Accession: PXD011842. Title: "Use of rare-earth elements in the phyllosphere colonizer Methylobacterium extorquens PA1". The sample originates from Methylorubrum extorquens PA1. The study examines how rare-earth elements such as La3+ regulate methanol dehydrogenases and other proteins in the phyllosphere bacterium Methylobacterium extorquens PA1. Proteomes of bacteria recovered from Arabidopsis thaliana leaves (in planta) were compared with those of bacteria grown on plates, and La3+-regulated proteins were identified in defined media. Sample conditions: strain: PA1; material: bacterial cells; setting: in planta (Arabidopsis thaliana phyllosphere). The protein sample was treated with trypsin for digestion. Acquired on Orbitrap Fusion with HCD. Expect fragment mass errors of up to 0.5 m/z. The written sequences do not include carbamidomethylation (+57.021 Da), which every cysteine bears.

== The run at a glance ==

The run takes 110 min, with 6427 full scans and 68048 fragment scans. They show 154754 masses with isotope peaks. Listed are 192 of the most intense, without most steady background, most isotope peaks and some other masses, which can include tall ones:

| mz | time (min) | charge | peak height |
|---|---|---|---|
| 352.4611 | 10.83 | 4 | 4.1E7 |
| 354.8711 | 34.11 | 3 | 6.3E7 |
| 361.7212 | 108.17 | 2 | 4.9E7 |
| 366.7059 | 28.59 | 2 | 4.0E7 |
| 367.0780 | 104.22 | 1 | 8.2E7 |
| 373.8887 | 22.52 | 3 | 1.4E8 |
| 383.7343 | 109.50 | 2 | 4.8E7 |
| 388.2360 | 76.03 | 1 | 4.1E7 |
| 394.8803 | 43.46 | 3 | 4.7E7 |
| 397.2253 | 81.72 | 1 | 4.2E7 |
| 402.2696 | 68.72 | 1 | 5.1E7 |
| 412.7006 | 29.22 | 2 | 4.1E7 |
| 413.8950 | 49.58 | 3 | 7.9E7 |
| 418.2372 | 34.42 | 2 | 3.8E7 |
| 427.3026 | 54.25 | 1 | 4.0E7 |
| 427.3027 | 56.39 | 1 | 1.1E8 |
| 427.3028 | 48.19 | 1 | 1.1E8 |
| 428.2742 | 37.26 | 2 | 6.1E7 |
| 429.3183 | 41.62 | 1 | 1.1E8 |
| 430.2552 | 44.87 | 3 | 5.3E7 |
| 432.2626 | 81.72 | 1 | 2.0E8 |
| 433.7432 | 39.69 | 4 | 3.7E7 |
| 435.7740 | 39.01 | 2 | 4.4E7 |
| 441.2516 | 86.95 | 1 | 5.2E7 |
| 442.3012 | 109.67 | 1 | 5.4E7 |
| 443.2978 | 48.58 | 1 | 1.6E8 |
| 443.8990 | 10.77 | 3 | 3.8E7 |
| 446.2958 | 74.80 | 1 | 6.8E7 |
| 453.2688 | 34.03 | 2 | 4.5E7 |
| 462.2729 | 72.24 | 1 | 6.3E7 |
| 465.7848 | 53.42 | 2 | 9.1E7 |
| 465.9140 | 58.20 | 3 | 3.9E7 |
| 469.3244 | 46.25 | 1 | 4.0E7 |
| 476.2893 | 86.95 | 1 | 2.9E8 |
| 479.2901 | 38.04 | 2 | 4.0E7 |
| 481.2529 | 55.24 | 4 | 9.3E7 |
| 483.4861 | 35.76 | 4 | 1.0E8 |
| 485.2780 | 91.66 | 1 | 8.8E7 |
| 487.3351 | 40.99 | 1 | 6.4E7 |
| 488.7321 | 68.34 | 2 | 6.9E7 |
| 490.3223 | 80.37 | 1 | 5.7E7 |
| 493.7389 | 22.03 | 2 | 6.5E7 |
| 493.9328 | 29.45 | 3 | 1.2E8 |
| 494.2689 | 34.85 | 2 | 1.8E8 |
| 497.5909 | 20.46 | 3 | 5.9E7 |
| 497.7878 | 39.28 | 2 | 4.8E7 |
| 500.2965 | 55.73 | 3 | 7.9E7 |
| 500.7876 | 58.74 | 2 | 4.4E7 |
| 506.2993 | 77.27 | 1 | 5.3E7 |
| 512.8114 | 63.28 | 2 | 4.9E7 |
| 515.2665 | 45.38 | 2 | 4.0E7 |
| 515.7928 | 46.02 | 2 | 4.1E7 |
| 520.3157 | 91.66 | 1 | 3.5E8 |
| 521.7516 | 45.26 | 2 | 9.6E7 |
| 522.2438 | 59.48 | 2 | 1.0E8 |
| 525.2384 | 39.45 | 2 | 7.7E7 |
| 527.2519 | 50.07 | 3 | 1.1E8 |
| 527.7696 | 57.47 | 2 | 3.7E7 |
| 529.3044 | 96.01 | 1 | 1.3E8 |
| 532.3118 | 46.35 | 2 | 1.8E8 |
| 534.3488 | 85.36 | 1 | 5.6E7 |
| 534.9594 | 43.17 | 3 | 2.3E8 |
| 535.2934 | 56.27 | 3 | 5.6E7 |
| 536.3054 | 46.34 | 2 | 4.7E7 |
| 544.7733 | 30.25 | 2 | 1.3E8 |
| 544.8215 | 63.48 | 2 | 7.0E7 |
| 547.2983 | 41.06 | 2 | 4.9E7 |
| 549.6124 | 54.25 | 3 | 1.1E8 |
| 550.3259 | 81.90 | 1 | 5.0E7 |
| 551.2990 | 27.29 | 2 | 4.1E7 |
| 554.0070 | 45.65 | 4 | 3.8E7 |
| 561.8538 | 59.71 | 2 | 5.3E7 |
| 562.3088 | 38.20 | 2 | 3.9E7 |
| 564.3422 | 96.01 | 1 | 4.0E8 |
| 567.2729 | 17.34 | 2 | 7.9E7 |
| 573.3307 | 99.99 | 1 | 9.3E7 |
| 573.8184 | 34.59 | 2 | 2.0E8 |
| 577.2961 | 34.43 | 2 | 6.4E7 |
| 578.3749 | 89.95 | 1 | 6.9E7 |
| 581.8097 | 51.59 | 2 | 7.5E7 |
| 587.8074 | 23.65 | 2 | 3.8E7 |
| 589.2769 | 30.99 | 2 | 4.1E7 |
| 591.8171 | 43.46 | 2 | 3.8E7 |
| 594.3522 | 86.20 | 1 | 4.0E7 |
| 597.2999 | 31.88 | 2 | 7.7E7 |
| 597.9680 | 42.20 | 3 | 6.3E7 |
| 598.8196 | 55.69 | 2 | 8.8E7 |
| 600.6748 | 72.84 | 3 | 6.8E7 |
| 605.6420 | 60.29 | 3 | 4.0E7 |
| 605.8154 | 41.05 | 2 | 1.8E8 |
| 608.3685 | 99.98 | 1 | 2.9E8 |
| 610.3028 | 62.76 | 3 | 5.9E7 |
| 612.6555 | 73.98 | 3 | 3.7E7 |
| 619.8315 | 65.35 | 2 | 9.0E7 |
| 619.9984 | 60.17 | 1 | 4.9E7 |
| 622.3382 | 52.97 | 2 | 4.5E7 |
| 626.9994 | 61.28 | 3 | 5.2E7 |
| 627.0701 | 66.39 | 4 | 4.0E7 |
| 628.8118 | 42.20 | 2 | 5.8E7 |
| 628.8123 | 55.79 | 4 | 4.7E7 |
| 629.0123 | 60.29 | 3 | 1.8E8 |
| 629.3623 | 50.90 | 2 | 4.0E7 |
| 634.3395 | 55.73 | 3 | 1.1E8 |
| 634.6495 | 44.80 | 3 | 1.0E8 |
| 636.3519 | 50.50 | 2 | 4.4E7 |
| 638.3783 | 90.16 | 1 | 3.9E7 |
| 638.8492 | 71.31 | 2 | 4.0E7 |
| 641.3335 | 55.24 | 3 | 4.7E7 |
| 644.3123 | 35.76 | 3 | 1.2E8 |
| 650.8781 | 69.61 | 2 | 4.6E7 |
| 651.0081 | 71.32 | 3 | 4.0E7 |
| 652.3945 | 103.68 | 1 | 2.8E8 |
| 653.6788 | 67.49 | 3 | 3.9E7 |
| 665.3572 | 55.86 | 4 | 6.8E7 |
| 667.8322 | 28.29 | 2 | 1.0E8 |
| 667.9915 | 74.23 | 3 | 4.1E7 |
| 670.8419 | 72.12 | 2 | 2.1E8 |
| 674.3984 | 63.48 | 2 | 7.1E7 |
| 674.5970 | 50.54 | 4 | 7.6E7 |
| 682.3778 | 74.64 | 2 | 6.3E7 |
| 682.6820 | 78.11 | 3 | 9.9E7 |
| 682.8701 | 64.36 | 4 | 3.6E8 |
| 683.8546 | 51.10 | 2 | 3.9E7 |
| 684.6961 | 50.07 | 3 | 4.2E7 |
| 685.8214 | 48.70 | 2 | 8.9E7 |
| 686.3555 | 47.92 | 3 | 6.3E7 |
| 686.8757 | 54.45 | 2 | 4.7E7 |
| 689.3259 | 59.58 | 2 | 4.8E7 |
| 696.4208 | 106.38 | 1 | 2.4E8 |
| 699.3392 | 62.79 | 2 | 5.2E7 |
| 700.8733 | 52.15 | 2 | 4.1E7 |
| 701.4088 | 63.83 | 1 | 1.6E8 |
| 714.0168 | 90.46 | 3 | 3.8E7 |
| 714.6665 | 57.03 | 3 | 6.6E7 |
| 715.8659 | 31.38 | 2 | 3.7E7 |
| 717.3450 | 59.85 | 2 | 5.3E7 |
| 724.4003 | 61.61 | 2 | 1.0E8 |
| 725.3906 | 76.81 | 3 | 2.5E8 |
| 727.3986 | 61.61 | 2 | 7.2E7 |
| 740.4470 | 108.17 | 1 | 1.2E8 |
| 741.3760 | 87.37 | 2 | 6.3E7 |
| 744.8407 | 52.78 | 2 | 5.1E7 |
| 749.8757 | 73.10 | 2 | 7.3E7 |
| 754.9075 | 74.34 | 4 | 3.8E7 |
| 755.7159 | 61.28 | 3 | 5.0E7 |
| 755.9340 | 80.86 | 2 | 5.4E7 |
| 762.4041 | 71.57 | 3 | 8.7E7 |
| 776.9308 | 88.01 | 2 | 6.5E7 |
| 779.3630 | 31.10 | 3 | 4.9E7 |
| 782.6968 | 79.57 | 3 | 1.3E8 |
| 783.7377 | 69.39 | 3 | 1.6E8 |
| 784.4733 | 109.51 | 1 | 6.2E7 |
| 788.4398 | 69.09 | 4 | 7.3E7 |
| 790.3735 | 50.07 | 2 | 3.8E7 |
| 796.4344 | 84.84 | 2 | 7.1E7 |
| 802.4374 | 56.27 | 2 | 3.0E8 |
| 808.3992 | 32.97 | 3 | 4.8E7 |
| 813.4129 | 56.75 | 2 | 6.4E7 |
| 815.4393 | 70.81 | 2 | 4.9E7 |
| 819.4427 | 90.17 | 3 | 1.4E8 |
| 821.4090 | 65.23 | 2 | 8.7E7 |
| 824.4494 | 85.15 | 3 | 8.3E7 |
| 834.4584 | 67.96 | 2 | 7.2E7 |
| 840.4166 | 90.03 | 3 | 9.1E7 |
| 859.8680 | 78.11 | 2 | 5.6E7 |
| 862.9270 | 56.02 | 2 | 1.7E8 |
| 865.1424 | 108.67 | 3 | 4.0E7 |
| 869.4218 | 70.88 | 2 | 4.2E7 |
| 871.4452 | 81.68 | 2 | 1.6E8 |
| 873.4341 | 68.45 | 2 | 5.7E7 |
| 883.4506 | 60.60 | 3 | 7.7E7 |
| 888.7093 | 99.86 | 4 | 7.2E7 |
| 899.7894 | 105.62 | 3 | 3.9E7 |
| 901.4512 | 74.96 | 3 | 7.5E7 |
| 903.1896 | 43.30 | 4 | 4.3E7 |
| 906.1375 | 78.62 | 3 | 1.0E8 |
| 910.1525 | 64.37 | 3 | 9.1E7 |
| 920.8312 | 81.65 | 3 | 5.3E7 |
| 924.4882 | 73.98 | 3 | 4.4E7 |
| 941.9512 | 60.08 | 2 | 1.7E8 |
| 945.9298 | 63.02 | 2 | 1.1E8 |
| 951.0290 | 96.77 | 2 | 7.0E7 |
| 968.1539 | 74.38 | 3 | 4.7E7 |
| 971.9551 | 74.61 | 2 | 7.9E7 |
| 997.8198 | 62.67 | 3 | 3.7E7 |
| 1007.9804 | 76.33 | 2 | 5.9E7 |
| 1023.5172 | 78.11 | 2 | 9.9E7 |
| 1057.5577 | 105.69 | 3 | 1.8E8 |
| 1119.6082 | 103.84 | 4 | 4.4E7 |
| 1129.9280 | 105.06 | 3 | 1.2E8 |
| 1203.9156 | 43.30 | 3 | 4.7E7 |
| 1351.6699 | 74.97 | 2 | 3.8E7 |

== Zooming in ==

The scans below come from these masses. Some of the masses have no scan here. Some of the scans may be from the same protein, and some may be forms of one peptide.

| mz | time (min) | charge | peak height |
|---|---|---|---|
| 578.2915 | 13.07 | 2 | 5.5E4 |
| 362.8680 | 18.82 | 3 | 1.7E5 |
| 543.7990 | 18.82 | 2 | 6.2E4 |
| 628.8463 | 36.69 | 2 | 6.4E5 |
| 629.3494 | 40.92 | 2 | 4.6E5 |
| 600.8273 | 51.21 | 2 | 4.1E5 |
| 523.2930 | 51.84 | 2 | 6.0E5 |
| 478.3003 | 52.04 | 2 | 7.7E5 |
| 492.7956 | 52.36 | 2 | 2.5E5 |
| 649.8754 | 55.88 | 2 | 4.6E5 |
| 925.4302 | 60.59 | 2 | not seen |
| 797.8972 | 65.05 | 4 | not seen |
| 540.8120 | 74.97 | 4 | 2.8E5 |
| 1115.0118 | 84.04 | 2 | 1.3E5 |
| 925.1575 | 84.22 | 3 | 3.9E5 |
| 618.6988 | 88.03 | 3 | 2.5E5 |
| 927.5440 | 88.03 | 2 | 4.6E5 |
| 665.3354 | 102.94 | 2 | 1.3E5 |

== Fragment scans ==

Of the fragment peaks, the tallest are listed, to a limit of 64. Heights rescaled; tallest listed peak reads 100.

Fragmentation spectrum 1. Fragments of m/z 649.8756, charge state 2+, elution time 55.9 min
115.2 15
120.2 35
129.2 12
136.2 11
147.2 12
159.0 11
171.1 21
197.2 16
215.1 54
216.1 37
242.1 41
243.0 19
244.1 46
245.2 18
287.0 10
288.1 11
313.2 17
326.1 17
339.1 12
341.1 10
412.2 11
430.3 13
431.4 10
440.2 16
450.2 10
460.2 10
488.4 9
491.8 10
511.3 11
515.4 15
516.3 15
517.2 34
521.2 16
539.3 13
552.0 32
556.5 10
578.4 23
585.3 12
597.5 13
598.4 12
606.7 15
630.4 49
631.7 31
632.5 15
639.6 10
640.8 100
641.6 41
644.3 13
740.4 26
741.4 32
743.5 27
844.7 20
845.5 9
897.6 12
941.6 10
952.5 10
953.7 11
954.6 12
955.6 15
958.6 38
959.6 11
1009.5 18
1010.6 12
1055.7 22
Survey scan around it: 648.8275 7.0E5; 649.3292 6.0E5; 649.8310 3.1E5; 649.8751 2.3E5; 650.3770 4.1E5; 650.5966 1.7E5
Labelled peaks: 517.2 = y5, 630.4 = y6, 743.5 = y7, 844.7 = y8, 958.6 = y9, 171.1 = b2, 242.1 = b3, 341.1 = b4, 556.5 = b6, 941.6 = y9-NH3, 539.3 = b6-NH3, 313.2 = a4, 640.8 = precursor-H2O^2+, 845.5 = y8 13C, 959.6 = y9 13C
Ranked matches: {"IGAVNTLIVEGGR": "99%"}
From: a variant or close relative of Shikimate dehydrogenase (NADP(+)) (aroE, A0A2N9AUW1, Methylorubrum extorquens)

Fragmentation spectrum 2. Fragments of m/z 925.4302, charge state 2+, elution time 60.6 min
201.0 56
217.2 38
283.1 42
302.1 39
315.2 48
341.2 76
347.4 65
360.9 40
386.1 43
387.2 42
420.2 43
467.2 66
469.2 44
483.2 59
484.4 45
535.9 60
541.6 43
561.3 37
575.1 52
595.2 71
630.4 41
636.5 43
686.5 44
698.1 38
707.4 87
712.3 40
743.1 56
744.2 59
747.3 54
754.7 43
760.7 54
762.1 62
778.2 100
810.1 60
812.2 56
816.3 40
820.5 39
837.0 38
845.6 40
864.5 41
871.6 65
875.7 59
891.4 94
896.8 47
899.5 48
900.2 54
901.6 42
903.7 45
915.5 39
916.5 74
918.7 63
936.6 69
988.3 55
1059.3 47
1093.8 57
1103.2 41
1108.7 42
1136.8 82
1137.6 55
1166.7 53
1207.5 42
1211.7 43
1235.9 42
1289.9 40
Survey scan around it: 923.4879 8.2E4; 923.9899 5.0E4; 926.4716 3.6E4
Labelled peaks: 707.4 = y7, 778.2 = y8, 891.4 = y9, 1136.8 = y11, 1207.5 = y12, 483.2 = b5-H2O, 916.5 = precursor-H2O^2+, 1137.6 = y11 13C
Ranked matches: {"AQAETAAANMLAGDASAMR": "60%"}
From: FAD-dependent oxidoreductase (KEC54_22515, A0AAX3WCD9, Methylorubrum extorquens), if the peptide is right

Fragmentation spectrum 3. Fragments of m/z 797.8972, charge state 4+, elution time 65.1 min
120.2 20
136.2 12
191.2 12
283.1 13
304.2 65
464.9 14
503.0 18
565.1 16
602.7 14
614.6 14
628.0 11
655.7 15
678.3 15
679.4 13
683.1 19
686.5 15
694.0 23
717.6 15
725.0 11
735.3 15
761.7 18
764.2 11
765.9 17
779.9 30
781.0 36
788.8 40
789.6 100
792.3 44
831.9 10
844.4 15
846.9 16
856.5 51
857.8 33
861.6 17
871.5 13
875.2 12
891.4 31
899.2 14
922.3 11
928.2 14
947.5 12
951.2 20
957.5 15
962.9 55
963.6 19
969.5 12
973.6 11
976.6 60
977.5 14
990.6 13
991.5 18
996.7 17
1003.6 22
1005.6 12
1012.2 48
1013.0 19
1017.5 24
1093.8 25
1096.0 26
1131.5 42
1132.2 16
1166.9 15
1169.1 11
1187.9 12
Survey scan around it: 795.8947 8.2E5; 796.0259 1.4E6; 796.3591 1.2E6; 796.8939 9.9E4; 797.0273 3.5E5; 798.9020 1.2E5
Labelled peaks: 304.2 = y2, 678.3 = y5, 464.9 = y7^2+, 976.6 = y18^2+, 1012.2 = y19^2+, 1093.8 = y20^2+, 686.5 = b6, 856.5 = b8, 1003.6 = b9, 1131.5 = b22^2+, 1187.9 = b23^2+, 792.3 = b23^3+, 891.4 = b25^3+, 962.9 = b27^3+, 846.9 = b16^2+ or y15-H2O^2+, 120.2 = immonium F, 136.2 = immonium Y
Ranked matches: {"LFRPGDAVFYAGALGRPGTNAELHCVDER": "99%"}
From: Zinc-type alcohol dehydrogenase-like protein (KEC54_09640, A0AAX3WMY8, Methylorubrum extorquens)

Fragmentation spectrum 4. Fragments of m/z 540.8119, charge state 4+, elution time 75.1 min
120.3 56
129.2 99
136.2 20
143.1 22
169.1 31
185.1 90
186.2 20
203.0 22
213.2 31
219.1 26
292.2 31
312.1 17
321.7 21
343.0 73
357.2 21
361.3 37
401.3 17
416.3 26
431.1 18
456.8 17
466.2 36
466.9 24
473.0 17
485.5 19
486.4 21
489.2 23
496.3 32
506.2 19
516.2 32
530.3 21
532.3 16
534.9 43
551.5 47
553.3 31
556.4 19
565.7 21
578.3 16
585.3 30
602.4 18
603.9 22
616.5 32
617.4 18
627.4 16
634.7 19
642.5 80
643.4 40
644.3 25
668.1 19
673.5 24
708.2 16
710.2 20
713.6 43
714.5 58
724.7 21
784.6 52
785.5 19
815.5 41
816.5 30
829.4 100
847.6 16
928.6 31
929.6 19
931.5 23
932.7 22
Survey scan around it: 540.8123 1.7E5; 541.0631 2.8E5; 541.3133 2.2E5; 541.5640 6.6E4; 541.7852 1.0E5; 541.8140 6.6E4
Labelled peaks: 585.3 = y6, 642.5 = y7, 713.6 = y8, 784.6 = y9, 931.5 = y10, 466.2 = y10^2+, 516.2 = y11^2+, 551.5 = y12^2+, 673.5 = y14^2+, 829.4 = y17^2+, 553.3 = y17^3+, 213.2 = b2, 815.5 = b7, 928.6 = b8, 530.3 = b9^2+, 724.7 = b13^2+, 129.2 = y1-H2O, 486.4 = b4-H2O, 185.1 = a2, 120.3 = immonium F, 136.2 = immonium Y, 643.4 = y7 13C, 785.5 = y9 13C, 929.6 = b8 13C
Ranked matches: {"IVYKPVDLMAVFAAGGGKPVK": "99%"}
From: 2-hydroxychromene-2-carboxylate isomerase (nahD, A0A2N9ANU3, Methylorubrum extorquens)

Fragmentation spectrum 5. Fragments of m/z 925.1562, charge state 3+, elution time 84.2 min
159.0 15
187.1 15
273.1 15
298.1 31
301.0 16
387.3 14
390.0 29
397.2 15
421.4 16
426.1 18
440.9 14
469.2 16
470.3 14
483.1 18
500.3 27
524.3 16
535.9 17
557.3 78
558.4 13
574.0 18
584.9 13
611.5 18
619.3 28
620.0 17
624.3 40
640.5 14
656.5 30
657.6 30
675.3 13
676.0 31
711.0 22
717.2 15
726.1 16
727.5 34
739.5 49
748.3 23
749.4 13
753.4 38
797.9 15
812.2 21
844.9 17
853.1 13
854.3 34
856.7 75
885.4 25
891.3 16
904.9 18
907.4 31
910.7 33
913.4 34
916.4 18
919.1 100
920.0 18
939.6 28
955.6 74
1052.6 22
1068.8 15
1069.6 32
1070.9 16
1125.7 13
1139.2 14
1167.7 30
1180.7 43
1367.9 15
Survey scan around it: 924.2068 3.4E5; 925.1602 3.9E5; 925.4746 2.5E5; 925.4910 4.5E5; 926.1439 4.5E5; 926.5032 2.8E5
Labelled peaks: 500.3 = y4, 557.3 = y5, 656.5 = y6, 727.5 = y7, 856.7 = y8, 955.6 = y9, 1068.8 = y10, 1125.7 = y11, 298.1 = b3, 919.1 = precursor-H2O^3+, 558.4 = y5 13C
Ranked matches: {"VTPAEGQPHILGYDAVGLVEAVGPEVR": "90%"}
From: a variant or close relative of Zinc-type alcohol dehydrogenase-like protein (KEC54_09640, A0AAX3WMY8, Methylorubrum extorquens)

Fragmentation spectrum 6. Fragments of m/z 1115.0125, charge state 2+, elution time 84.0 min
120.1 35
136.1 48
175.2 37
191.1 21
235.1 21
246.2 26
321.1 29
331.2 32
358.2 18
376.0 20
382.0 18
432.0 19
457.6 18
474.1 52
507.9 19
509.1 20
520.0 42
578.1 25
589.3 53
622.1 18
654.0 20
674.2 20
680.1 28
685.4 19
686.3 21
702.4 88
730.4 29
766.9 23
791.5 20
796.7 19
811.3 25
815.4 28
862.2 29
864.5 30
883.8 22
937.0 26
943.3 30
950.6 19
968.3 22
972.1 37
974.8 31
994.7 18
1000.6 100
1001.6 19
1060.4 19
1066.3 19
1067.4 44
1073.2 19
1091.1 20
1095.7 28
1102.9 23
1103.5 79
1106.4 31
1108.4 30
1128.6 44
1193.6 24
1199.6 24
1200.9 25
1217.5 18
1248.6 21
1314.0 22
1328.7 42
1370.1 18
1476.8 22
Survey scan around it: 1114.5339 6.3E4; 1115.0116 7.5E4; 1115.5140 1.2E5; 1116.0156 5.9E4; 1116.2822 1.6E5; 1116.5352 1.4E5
Labelled peaks: 175.2 = y1, 246.2 = y2, 474.1 = y4, 589.3 = y5, 702.4 = y6, 815.4 = y7, 1000.6 = y9, 1128.6 = y10, 1199.6 = y11, 1328.7 = y12, 730.4 = y13^2+, 685.4 = y6-NH3, 191.1 = a2, 1106.4 = precursor-H2O^2+, 120.1 = immonium F, 1001.6 = y9 13C
Ranked matches: {"SMFSTTDMEAQGQLLDEVAR": "99%"}
From: Zinc-type alcohol dehydrogenase-like protein (KEC54_09640, A0AAX3WMY8, Methylorubrum extorquens)

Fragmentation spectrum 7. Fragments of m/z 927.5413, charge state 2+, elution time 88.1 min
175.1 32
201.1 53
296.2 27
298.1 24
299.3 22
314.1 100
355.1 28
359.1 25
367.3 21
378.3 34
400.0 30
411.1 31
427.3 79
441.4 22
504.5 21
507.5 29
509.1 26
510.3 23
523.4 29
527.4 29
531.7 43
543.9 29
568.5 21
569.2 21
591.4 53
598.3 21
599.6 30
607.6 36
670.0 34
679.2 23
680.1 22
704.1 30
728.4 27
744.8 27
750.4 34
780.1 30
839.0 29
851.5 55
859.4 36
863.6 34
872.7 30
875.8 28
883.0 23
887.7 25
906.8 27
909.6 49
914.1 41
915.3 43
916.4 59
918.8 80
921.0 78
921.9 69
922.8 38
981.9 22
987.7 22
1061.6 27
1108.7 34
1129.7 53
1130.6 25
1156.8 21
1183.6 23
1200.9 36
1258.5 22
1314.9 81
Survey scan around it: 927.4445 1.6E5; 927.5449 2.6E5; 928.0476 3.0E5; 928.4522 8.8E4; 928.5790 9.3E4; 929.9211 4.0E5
Labelled peaks: 175.1 = y1, 359.1 = y3, 859.4 = y8, 916.4 = y9, 1129.7 = y12, 1200.9 = y13, 1314.9 = y15, 201.1 = b2, 314.1 = b3, 427.3 = b4, 1183.6 = y13-NH3, 296.2 = b3-H2O, 569.2 = a6, 918.8 = precursor-H2O^2+, 1130.6 = y12 13C
Ranked matches: {"SILIIGGAGGVGSIATQLAR": "99%"}
From: Zinc-type alcohol dehydrogenase-like protein (KEC54_09640, A0AAX3WMY8, Methylorubrum extorquens)

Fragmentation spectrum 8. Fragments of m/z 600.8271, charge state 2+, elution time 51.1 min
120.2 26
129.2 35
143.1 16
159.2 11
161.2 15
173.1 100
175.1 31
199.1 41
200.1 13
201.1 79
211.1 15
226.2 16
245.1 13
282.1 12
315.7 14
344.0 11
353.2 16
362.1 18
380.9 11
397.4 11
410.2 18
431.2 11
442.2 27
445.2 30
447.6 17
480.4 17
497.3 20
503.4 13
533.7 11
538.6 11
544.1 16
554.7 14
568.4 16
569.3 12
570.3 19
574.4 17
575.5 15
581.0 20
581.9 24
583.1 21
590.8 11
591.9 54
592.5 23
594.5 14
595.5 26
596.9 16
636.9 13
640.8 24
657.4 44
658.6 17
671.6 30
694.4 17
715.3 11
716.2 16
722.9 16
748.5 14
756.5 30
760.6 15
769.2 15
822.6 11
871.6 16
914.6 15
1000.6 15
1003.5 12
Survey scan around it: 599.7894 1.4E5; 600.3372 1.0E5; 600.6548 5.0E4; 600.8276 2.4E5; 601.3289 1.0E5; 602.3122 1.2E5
Labelled peaks: 161.2 = y2, 442.2 = y5, 570.3 = y6, 657.4 = y7, 756.5 = y8, 871.6 = y9, 1000.6 = y10, 201.1 = b2, 445.2 = b4, 544.1 = b5, 143.1 = y2-H2O, 173.1 = a2, 591.9 = precursor-H2O^2+, 658.6 = y7 13C
Ranked matches: {"SLEDVSKPLAAA": "99%"}
From: MFS transporter (BK022_14770, A0A1S1NZA9, Methylorubrum extorquens)

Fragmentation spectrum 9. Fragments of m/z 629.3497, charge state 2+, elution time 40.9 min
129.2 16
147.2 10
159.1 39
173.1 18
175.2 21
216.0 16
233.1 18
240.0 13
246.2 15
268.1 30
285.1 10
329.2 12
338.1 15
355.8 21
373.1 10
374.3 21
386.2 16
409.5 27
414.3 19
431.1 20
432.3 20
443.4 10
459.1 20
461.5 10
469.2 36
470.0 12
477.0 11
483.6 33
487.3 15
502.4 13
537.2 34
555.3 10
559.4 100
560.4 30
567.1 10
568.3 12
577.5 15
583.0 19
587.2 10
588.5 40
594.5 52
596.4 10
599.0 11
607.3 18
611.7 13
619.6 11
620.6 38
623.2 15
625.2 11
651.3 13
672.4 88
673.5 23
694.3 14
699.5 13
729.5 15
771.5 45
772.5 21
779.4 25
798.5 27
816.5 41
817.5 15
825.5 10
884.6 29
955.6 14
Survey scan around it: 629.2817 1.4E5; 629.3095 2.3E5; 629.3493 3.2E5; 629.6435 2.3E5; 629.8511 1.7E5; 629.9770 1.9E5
Labelled peaks: 175.2 = y1, 246.2 = y2, 431.1 = y5, 502.4 = y6, 559.4 = y7, 672.4 = y8, 771.5 = y9, 884.6 = y10, 955.6 = y11, 159.1 = b2, 216.0 = b3, 487.3 = b6, 699.5 = b8, 414.3 = y5-NH3, 469.2 = b6-H2O, 568.3 = b7-H2O, 374.3 = y4 or b5, 620.6 = precursor-H2O^2+, 470.0 = b6-H2O 13C, 560.4 = y7 13C, 673.5 = y8 13C, 772.5 = y9 13C
Ranked matches: {"TGGSALVLGAGGAAR": "99%"}
From: Shikimate dehydrogenase (NADP(+)) (aroE, A0A2N9AUW1, Methylorubrum extorquens)

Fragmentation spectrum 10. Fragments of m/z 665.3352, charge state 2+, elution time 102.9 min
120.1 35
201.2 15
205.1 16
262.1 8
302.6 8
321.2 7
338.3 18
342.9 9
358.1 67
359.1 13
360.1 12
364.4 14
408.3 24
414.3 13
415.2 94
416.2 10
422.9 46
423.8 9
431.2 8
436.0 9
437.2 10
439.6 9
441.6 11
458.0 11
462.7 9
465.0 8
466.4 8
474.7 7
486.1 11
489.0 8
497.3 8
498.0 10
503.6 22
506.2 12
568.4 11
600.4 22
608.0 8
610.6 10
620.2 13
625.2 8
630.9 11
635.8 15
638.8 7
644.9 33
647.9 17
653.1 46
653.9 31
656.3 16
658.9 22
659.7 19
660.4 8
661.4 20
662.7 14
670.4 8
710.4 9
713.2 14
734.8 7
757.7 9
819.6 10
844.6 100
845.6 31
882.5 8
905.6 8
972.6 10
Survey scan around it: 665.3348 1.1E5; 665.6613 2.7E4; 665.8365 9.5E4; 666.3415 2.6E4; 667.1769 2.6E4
Labelled peaks: 338.3 = y2, 437.2 = y3, 600.4 = y4, 844.6 = y6, 422.9 = y6^2+, 972.6 = y8, 358.1 = b3, 415.2 = b4, 321.2 = y2-NH3, 656.3 = precursor-H2O^2+, 120.1 = immonium F, 359.1 = b3 13C, 416.2 = b4 13C, 845.6 = y6 13C
Ranked matches: {"[Gln->pyro-Glu]-QVFGAPFYVYR": "99%"}
From: 2-hydroxychromene-2-carboxylate isomerase (nahD, A0A2N9ANU3, Methylorubrum extorquens)

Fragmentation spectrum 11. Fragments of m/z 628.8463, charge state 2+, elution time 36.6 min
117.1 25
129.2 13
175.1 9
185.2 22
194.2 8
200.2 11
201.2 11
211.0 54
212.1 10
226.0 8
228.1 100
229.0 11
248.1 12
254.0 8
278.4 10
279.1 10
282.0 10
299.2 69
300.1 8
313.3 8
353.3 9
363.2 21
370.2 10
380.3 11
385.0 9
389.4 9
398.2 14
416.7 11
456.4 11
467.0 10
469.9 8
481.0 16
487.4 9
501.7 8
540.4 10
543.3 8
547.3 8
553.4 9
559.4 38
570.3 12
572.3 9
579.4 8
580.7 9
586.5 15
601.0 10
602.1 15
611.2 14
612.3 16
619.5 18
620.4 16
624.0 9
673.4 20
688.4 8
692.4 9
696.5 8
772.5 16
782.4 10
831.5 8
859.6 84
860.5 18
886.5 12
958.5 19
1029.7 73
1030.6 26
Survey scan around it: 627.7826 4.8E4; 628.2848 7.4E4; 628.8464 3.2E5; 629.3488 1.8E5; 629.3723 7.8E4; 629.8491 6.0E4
Labelled peaks: 248.1 = y2, 363.2 = y3, 559.4 = y5, 673.4 = y6, 772.5 = y7, 859.6 = y8, 958.5 = y9, 1029.7 = y10, 579.4 = y11^2+, 228.1 = b2, 299.2 = b3, 398.2 = b4, 211.0 = b2-NH3, 380.3 = b4-H2O, 200.2 = a2, 370.2 = a4, 860.5 = y8 13C, 1030.6 = y10 13C
Ranked matches: {"VQAVSVNPVDTK": "99%"}
From: Zinc-type alcohol dehydrogenase-like protein (KEC54_09640, A0AAX3WMY8, Methylorubrum extorquens)

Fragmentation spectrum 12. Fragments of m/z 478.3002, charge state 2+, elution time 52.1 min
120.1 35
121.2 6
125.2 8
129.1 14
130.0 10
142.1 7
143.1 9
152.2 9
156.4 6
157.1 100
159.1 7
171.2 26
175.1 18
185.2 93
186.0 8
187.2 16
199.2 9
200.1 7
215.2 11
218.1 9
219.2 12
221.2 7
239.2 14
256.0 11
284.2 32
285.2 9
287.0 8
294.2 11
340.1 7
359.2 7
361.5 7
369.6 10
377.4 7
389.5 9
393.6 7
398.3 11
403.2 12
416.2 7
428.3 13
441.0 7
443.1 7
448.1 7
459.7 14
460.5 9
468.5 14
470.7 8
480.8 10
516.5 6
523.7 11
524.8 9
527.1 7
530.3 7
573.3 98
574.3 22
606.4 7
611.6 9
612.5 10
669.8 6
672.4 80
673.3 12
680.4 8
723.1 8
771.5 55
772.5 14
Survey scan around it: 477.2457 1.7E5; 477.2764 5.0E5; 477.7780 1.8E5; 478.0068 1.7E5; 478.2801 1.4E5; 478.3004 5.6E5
Labelled peaks: 175.1 = y1, 403.2 = y3, 573.3 = y5, 672.4 = y6, 771.5 = y7, 185.2 = b2, 284.2 = b3, 157.1 = a2 or y1-H2O, 574.3 = y5 13C, 673.3 = y6 13C, 772.5 = y7 13C
Ranked matches: {"AIVVGLVER": "99%"}
From: Shikimate dehydrogenase (NADP(+)) (aroE, A0A2N9AUW1, Methylorubrum extorquens)

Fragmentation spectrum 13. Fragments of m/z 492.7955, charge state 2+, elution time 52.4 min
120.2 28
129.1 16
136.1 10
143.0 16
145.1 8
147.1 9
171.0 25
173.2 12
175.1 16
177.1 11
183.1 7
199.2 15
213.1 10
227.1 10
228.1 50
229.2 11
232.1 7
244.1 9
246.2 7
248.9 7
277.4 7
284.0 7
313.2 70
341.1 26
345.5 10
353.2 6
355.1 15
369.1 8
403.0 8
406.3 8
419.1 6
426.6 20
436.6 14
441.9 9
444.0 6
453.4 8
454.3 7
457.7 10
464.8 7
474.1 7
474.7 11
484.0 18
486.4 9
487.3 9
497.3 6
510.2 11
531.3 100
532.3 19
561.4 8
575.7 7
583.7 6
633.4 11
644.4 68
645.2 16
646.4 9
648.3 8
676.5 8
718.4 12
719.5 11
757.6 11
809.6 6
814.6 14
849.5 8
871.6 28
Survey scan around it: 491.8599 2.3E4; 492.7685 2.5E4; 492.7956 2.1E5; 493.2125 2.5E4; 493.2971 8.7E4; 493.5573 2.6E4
Labelled peaks: 175.1 = y1, 246.2 = y2, 345.5 = y3, 474.1 = y4, 531.3 = y5, 644.4 = y6, 757.6 = y7, 814.6 = y8, 871.6 = y9, 171.0 = b2, 228.1 = b3, 341.1 = b4, 143.0 = a2, 313.2 = a4, 484.0 = precursor-H2O^2+, 532.3 = y5 13C, 645.2 = y6 13C
Ranked matches: {"LGGLIGEVAR": "99%"}
From: FAD-dependent oxidoreductase (KEC54_22515, A0AAX3WCD9, Methylorubrum extorquens)

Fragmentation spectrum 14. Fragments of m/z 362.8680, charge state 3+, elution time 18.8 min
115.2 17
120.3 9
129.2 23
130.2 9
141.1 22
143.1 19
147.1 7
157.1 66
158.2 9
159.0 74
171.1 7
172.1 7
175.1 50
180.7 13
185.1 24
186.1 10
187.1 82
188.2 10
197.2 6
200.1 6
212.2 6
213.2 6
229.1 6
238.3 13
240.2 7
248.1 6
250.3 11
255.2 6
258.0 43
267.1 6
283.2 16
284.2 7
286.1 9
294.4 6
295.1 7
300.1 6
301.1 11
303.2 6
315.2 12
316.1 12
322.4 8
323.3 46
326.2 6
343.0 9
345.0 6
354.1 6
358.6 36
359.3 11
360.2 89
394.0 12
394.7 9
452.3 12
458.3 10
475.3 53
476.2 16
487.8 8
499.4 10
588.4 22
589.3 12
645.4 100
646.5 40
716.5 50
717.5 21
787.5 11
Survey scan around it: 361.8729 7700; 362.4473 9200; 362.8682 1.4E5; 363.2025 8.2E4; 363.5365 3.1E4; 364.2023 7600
Labelled peaks: 175.1 = y1, 303.2 = y2, 360.2 = y3, 180.7 = y3^2+, 475.3 = y4, 238.3 = y4^2+, 588.4 = y5, 645.4 = y6, 323.3 = y6^2+, 716.5 = y7, 358.6 = y7^2+, 787.5 = y8, 394.7 = y8^2+, 185.1 = b2, 300.1 = b3, 499.4 = b6, 250.3 = b6^2+, 157.1 = a2 or y1-H2O, 476.2 = y4 13C, 589.3 = y5 13C, 646.5 = y6 13C, 717.5 = y7 13C
Ranked matches: {"LADAAGLDGKR": "99%"}
From: 2-hydroxychromene-2-carboxylate isomerase (nahD, A0A2N9ANU3, Methylorubrum extorquens)

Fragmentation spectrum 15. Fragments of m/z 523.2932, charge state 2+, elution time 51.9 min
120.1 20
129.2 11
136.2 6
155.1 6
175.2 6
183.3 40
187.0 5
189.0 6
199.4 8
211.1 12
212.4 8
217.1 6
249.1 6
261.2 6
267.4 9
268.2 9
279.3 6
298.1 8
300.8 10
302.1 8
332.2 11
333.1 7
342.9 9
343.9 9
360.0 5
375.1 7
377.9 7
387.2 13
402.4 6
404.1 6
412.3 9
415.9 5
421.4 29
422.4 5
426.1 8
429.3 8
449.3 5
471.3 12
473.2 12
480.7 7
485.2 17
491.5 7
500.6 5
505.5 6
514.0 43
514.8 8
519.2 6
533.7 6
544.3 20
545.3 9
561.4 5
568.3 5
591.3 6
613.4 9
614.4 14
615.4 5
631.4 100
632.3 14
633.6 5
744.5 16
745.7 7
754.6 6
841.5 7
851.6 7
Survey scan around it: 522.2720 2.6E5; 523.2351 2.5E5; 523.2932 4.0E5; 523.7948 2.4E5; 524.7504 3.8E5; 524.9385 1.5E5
Labelled peaks: 175.2 = y1, 402.4 = y3, 473.2 = y4, 544.3 = y5, 631.4 = y6, 744.5 = y7, 841.5 = y8, 421.4 = y8^2+, 302.1 = b3, 613.4 = y6-H2O, 187.0 = b2-H2O, 387.2 = a4, 514.0 = precursor-H2O^2+, 545.3 = y5 13C, 632.3 = y6 13C, 745.7 = y7 13C
Ranked matches: {"FGPISAANLR": "99%"}
From: Zinc-type alcohol dehydrogenase-like protein (KEC54_09640, A0AAX3WMY8, Methylorubrum extorquens)

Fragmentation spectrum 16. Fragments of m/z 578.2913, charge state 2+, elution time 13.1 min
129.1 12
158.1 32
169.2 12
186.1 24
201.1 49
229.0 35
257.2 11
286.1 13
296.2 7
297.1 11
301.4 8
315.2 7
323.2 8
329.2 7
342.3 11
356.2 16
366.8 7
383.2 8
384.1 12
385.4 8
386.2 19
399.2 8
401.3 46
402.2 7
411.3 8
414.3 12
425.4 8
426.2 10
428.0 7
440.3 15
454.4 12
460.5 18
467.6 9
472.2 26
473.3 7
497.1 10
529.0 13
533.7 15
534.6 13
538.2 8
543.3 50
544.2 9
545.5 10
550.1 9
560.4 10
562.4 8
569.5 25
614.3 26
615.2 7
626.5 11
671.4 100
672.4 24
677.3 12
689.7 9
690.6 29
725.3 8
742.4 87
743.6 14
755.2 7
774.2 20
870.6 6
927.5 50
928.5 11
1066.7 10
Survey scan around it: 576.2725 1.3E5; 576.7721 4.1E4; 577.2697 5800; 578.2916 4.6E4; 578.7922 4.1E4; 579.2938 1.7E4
Labelled peaks: 401.3 = y3, 472.2 = y4, 543.3 = y5, 614.3 = y6, 671.4 = y7, 742.4 = y8, 870.6 = y9, 927.5 = y10, 529.0 = y11^2+, 229.0 = b2, 286.1 = b3, 414.3 = b4, 158.1 = y1-NH3, 383.2 = y3-H2O, 384.1 = y3-NH3, 725.3 = y8-NH3, 201.1 = a2, 386.2 = a4, 569.5 = precursor-H2O^2+, 402.2 = y3 13C, 473.3 = y4 13C, 544.2 = y5 13C, 615.2 = y6 13C, 672.4 = y7 13C, 743.6 = y8 13C, 928.5 = y10 13C
Ranked matches: {"VEGQAGAAAPER": "99%"}
From: MFS transporter (BK022_14770, A0A1S1NZA9, Methylorubrum extorquens)

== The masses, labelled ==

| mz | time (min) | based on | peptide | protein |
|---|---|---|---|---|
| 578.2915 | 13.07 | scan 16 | VEGQAGAAAPER | MFS transporter (A0A1S1NZA9) |
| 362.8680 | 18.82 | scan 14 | LADAAGLDGKR | nahD |
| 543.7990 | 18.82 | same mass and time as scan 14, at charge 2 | LADAAGLDGKR | nahD |
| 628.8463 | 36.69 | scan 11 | VQAVSVNPVDTK | Zinc-type alcohol dehydrogenase-like protein (A0AAX3WMY8) |
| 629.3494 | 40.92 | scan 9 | TGGSALVLGAGGAAR | aroE |
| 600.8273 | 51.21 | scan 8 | SLEDVSKPLAAA | MFS transporter (A0A1S1NZA9) |
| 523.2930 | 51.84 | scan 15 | FGPISAANLR | Zinc-type alcohol dehydrogenase-like protein (A0AAX3WMY8) |
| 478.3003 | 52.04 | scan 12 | AIVVGLVER | aroE |
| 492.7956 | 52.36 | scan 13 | LGGLIGEVAR | FAD-dependent oxidoreductase (A0AAX3WCD9) |
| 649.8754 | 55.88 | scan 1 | IGAVNTLIVEGGR | a variant or close relative of aroE |
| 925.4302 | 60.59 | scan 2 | AQAETAAANMLAGDASAMR (uncertain) | FAD-dependent oxidoreductase (A0AAX3WCD9), if the peptide is right |
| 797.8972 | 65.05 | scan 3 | LFRPGDAVFYAGALGRPGTNAELHCVDER | Zinc-type alcohol dehydrogenase-like protein (A0AAX3WMY8) |
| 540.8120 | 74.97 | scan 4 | IVYKPVDLMAVFAAGGGKPVK | nahD |
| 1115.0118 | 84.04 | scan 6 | SMFSTTDMEAQGQLLDEVAR | Zinc-type alcohol dehydrogenase-like protein (A0AAX3WMY8) |
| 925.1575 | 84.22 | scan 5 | VTPAEGQPHILGYDAVGLVEAVGPEVR | a variant or close relative of Zinc-type alcohol dehydrogenase-like protein (A0AAX3WMY8) |
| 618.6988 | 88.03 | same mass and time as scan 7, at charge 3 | SILIIGGAGGVGSIATQLAR | Zinc-type alcohol dehydrogenase-like protein (A0AAX3WMY8) |
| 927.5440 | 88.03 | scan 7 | SILIIGGAGGVGSIATQLAR | Zinc-type alcohol dehydrogenase-like protein (A0AAX3WMY8) |
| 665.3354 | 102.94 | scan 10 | [Gln->pyro-Glu]-QVFGAPFYVYR | nahD |

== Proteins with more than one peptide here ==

- Scans 1, 9 and 12: 3 peptides of Shikimate dehydrogenase (NADP(+)) (aroE, A0A2N9AUW1, Methylorubrum extorquens) or of its close relatives.
- Scans 3, 5, 6, 7, 11 and 15: 6 peptides of Zinc-type alcohol dehydrogenase-like protein (KEC54_09640, A0AAX3WMY8, Methylorubrum extorquens) or of its close relatives.
- Scans 4, 10 and 14: 3 peptides of 2-hydroxychromene-2-carboxylate isomerase (nahD, A0A2N9ANU3, Methylorubrum extorquens). These scans cover residues 40-60, 140-150 and 175-185 of its 218 residues.
- Scans 8 and 16: 2 peptides of MFS transporter (BK022_14770, A0A1S1NZA9, Methylorubrum extorquens). These scans cover residues 5-16 and 481-492 of its 492 residues.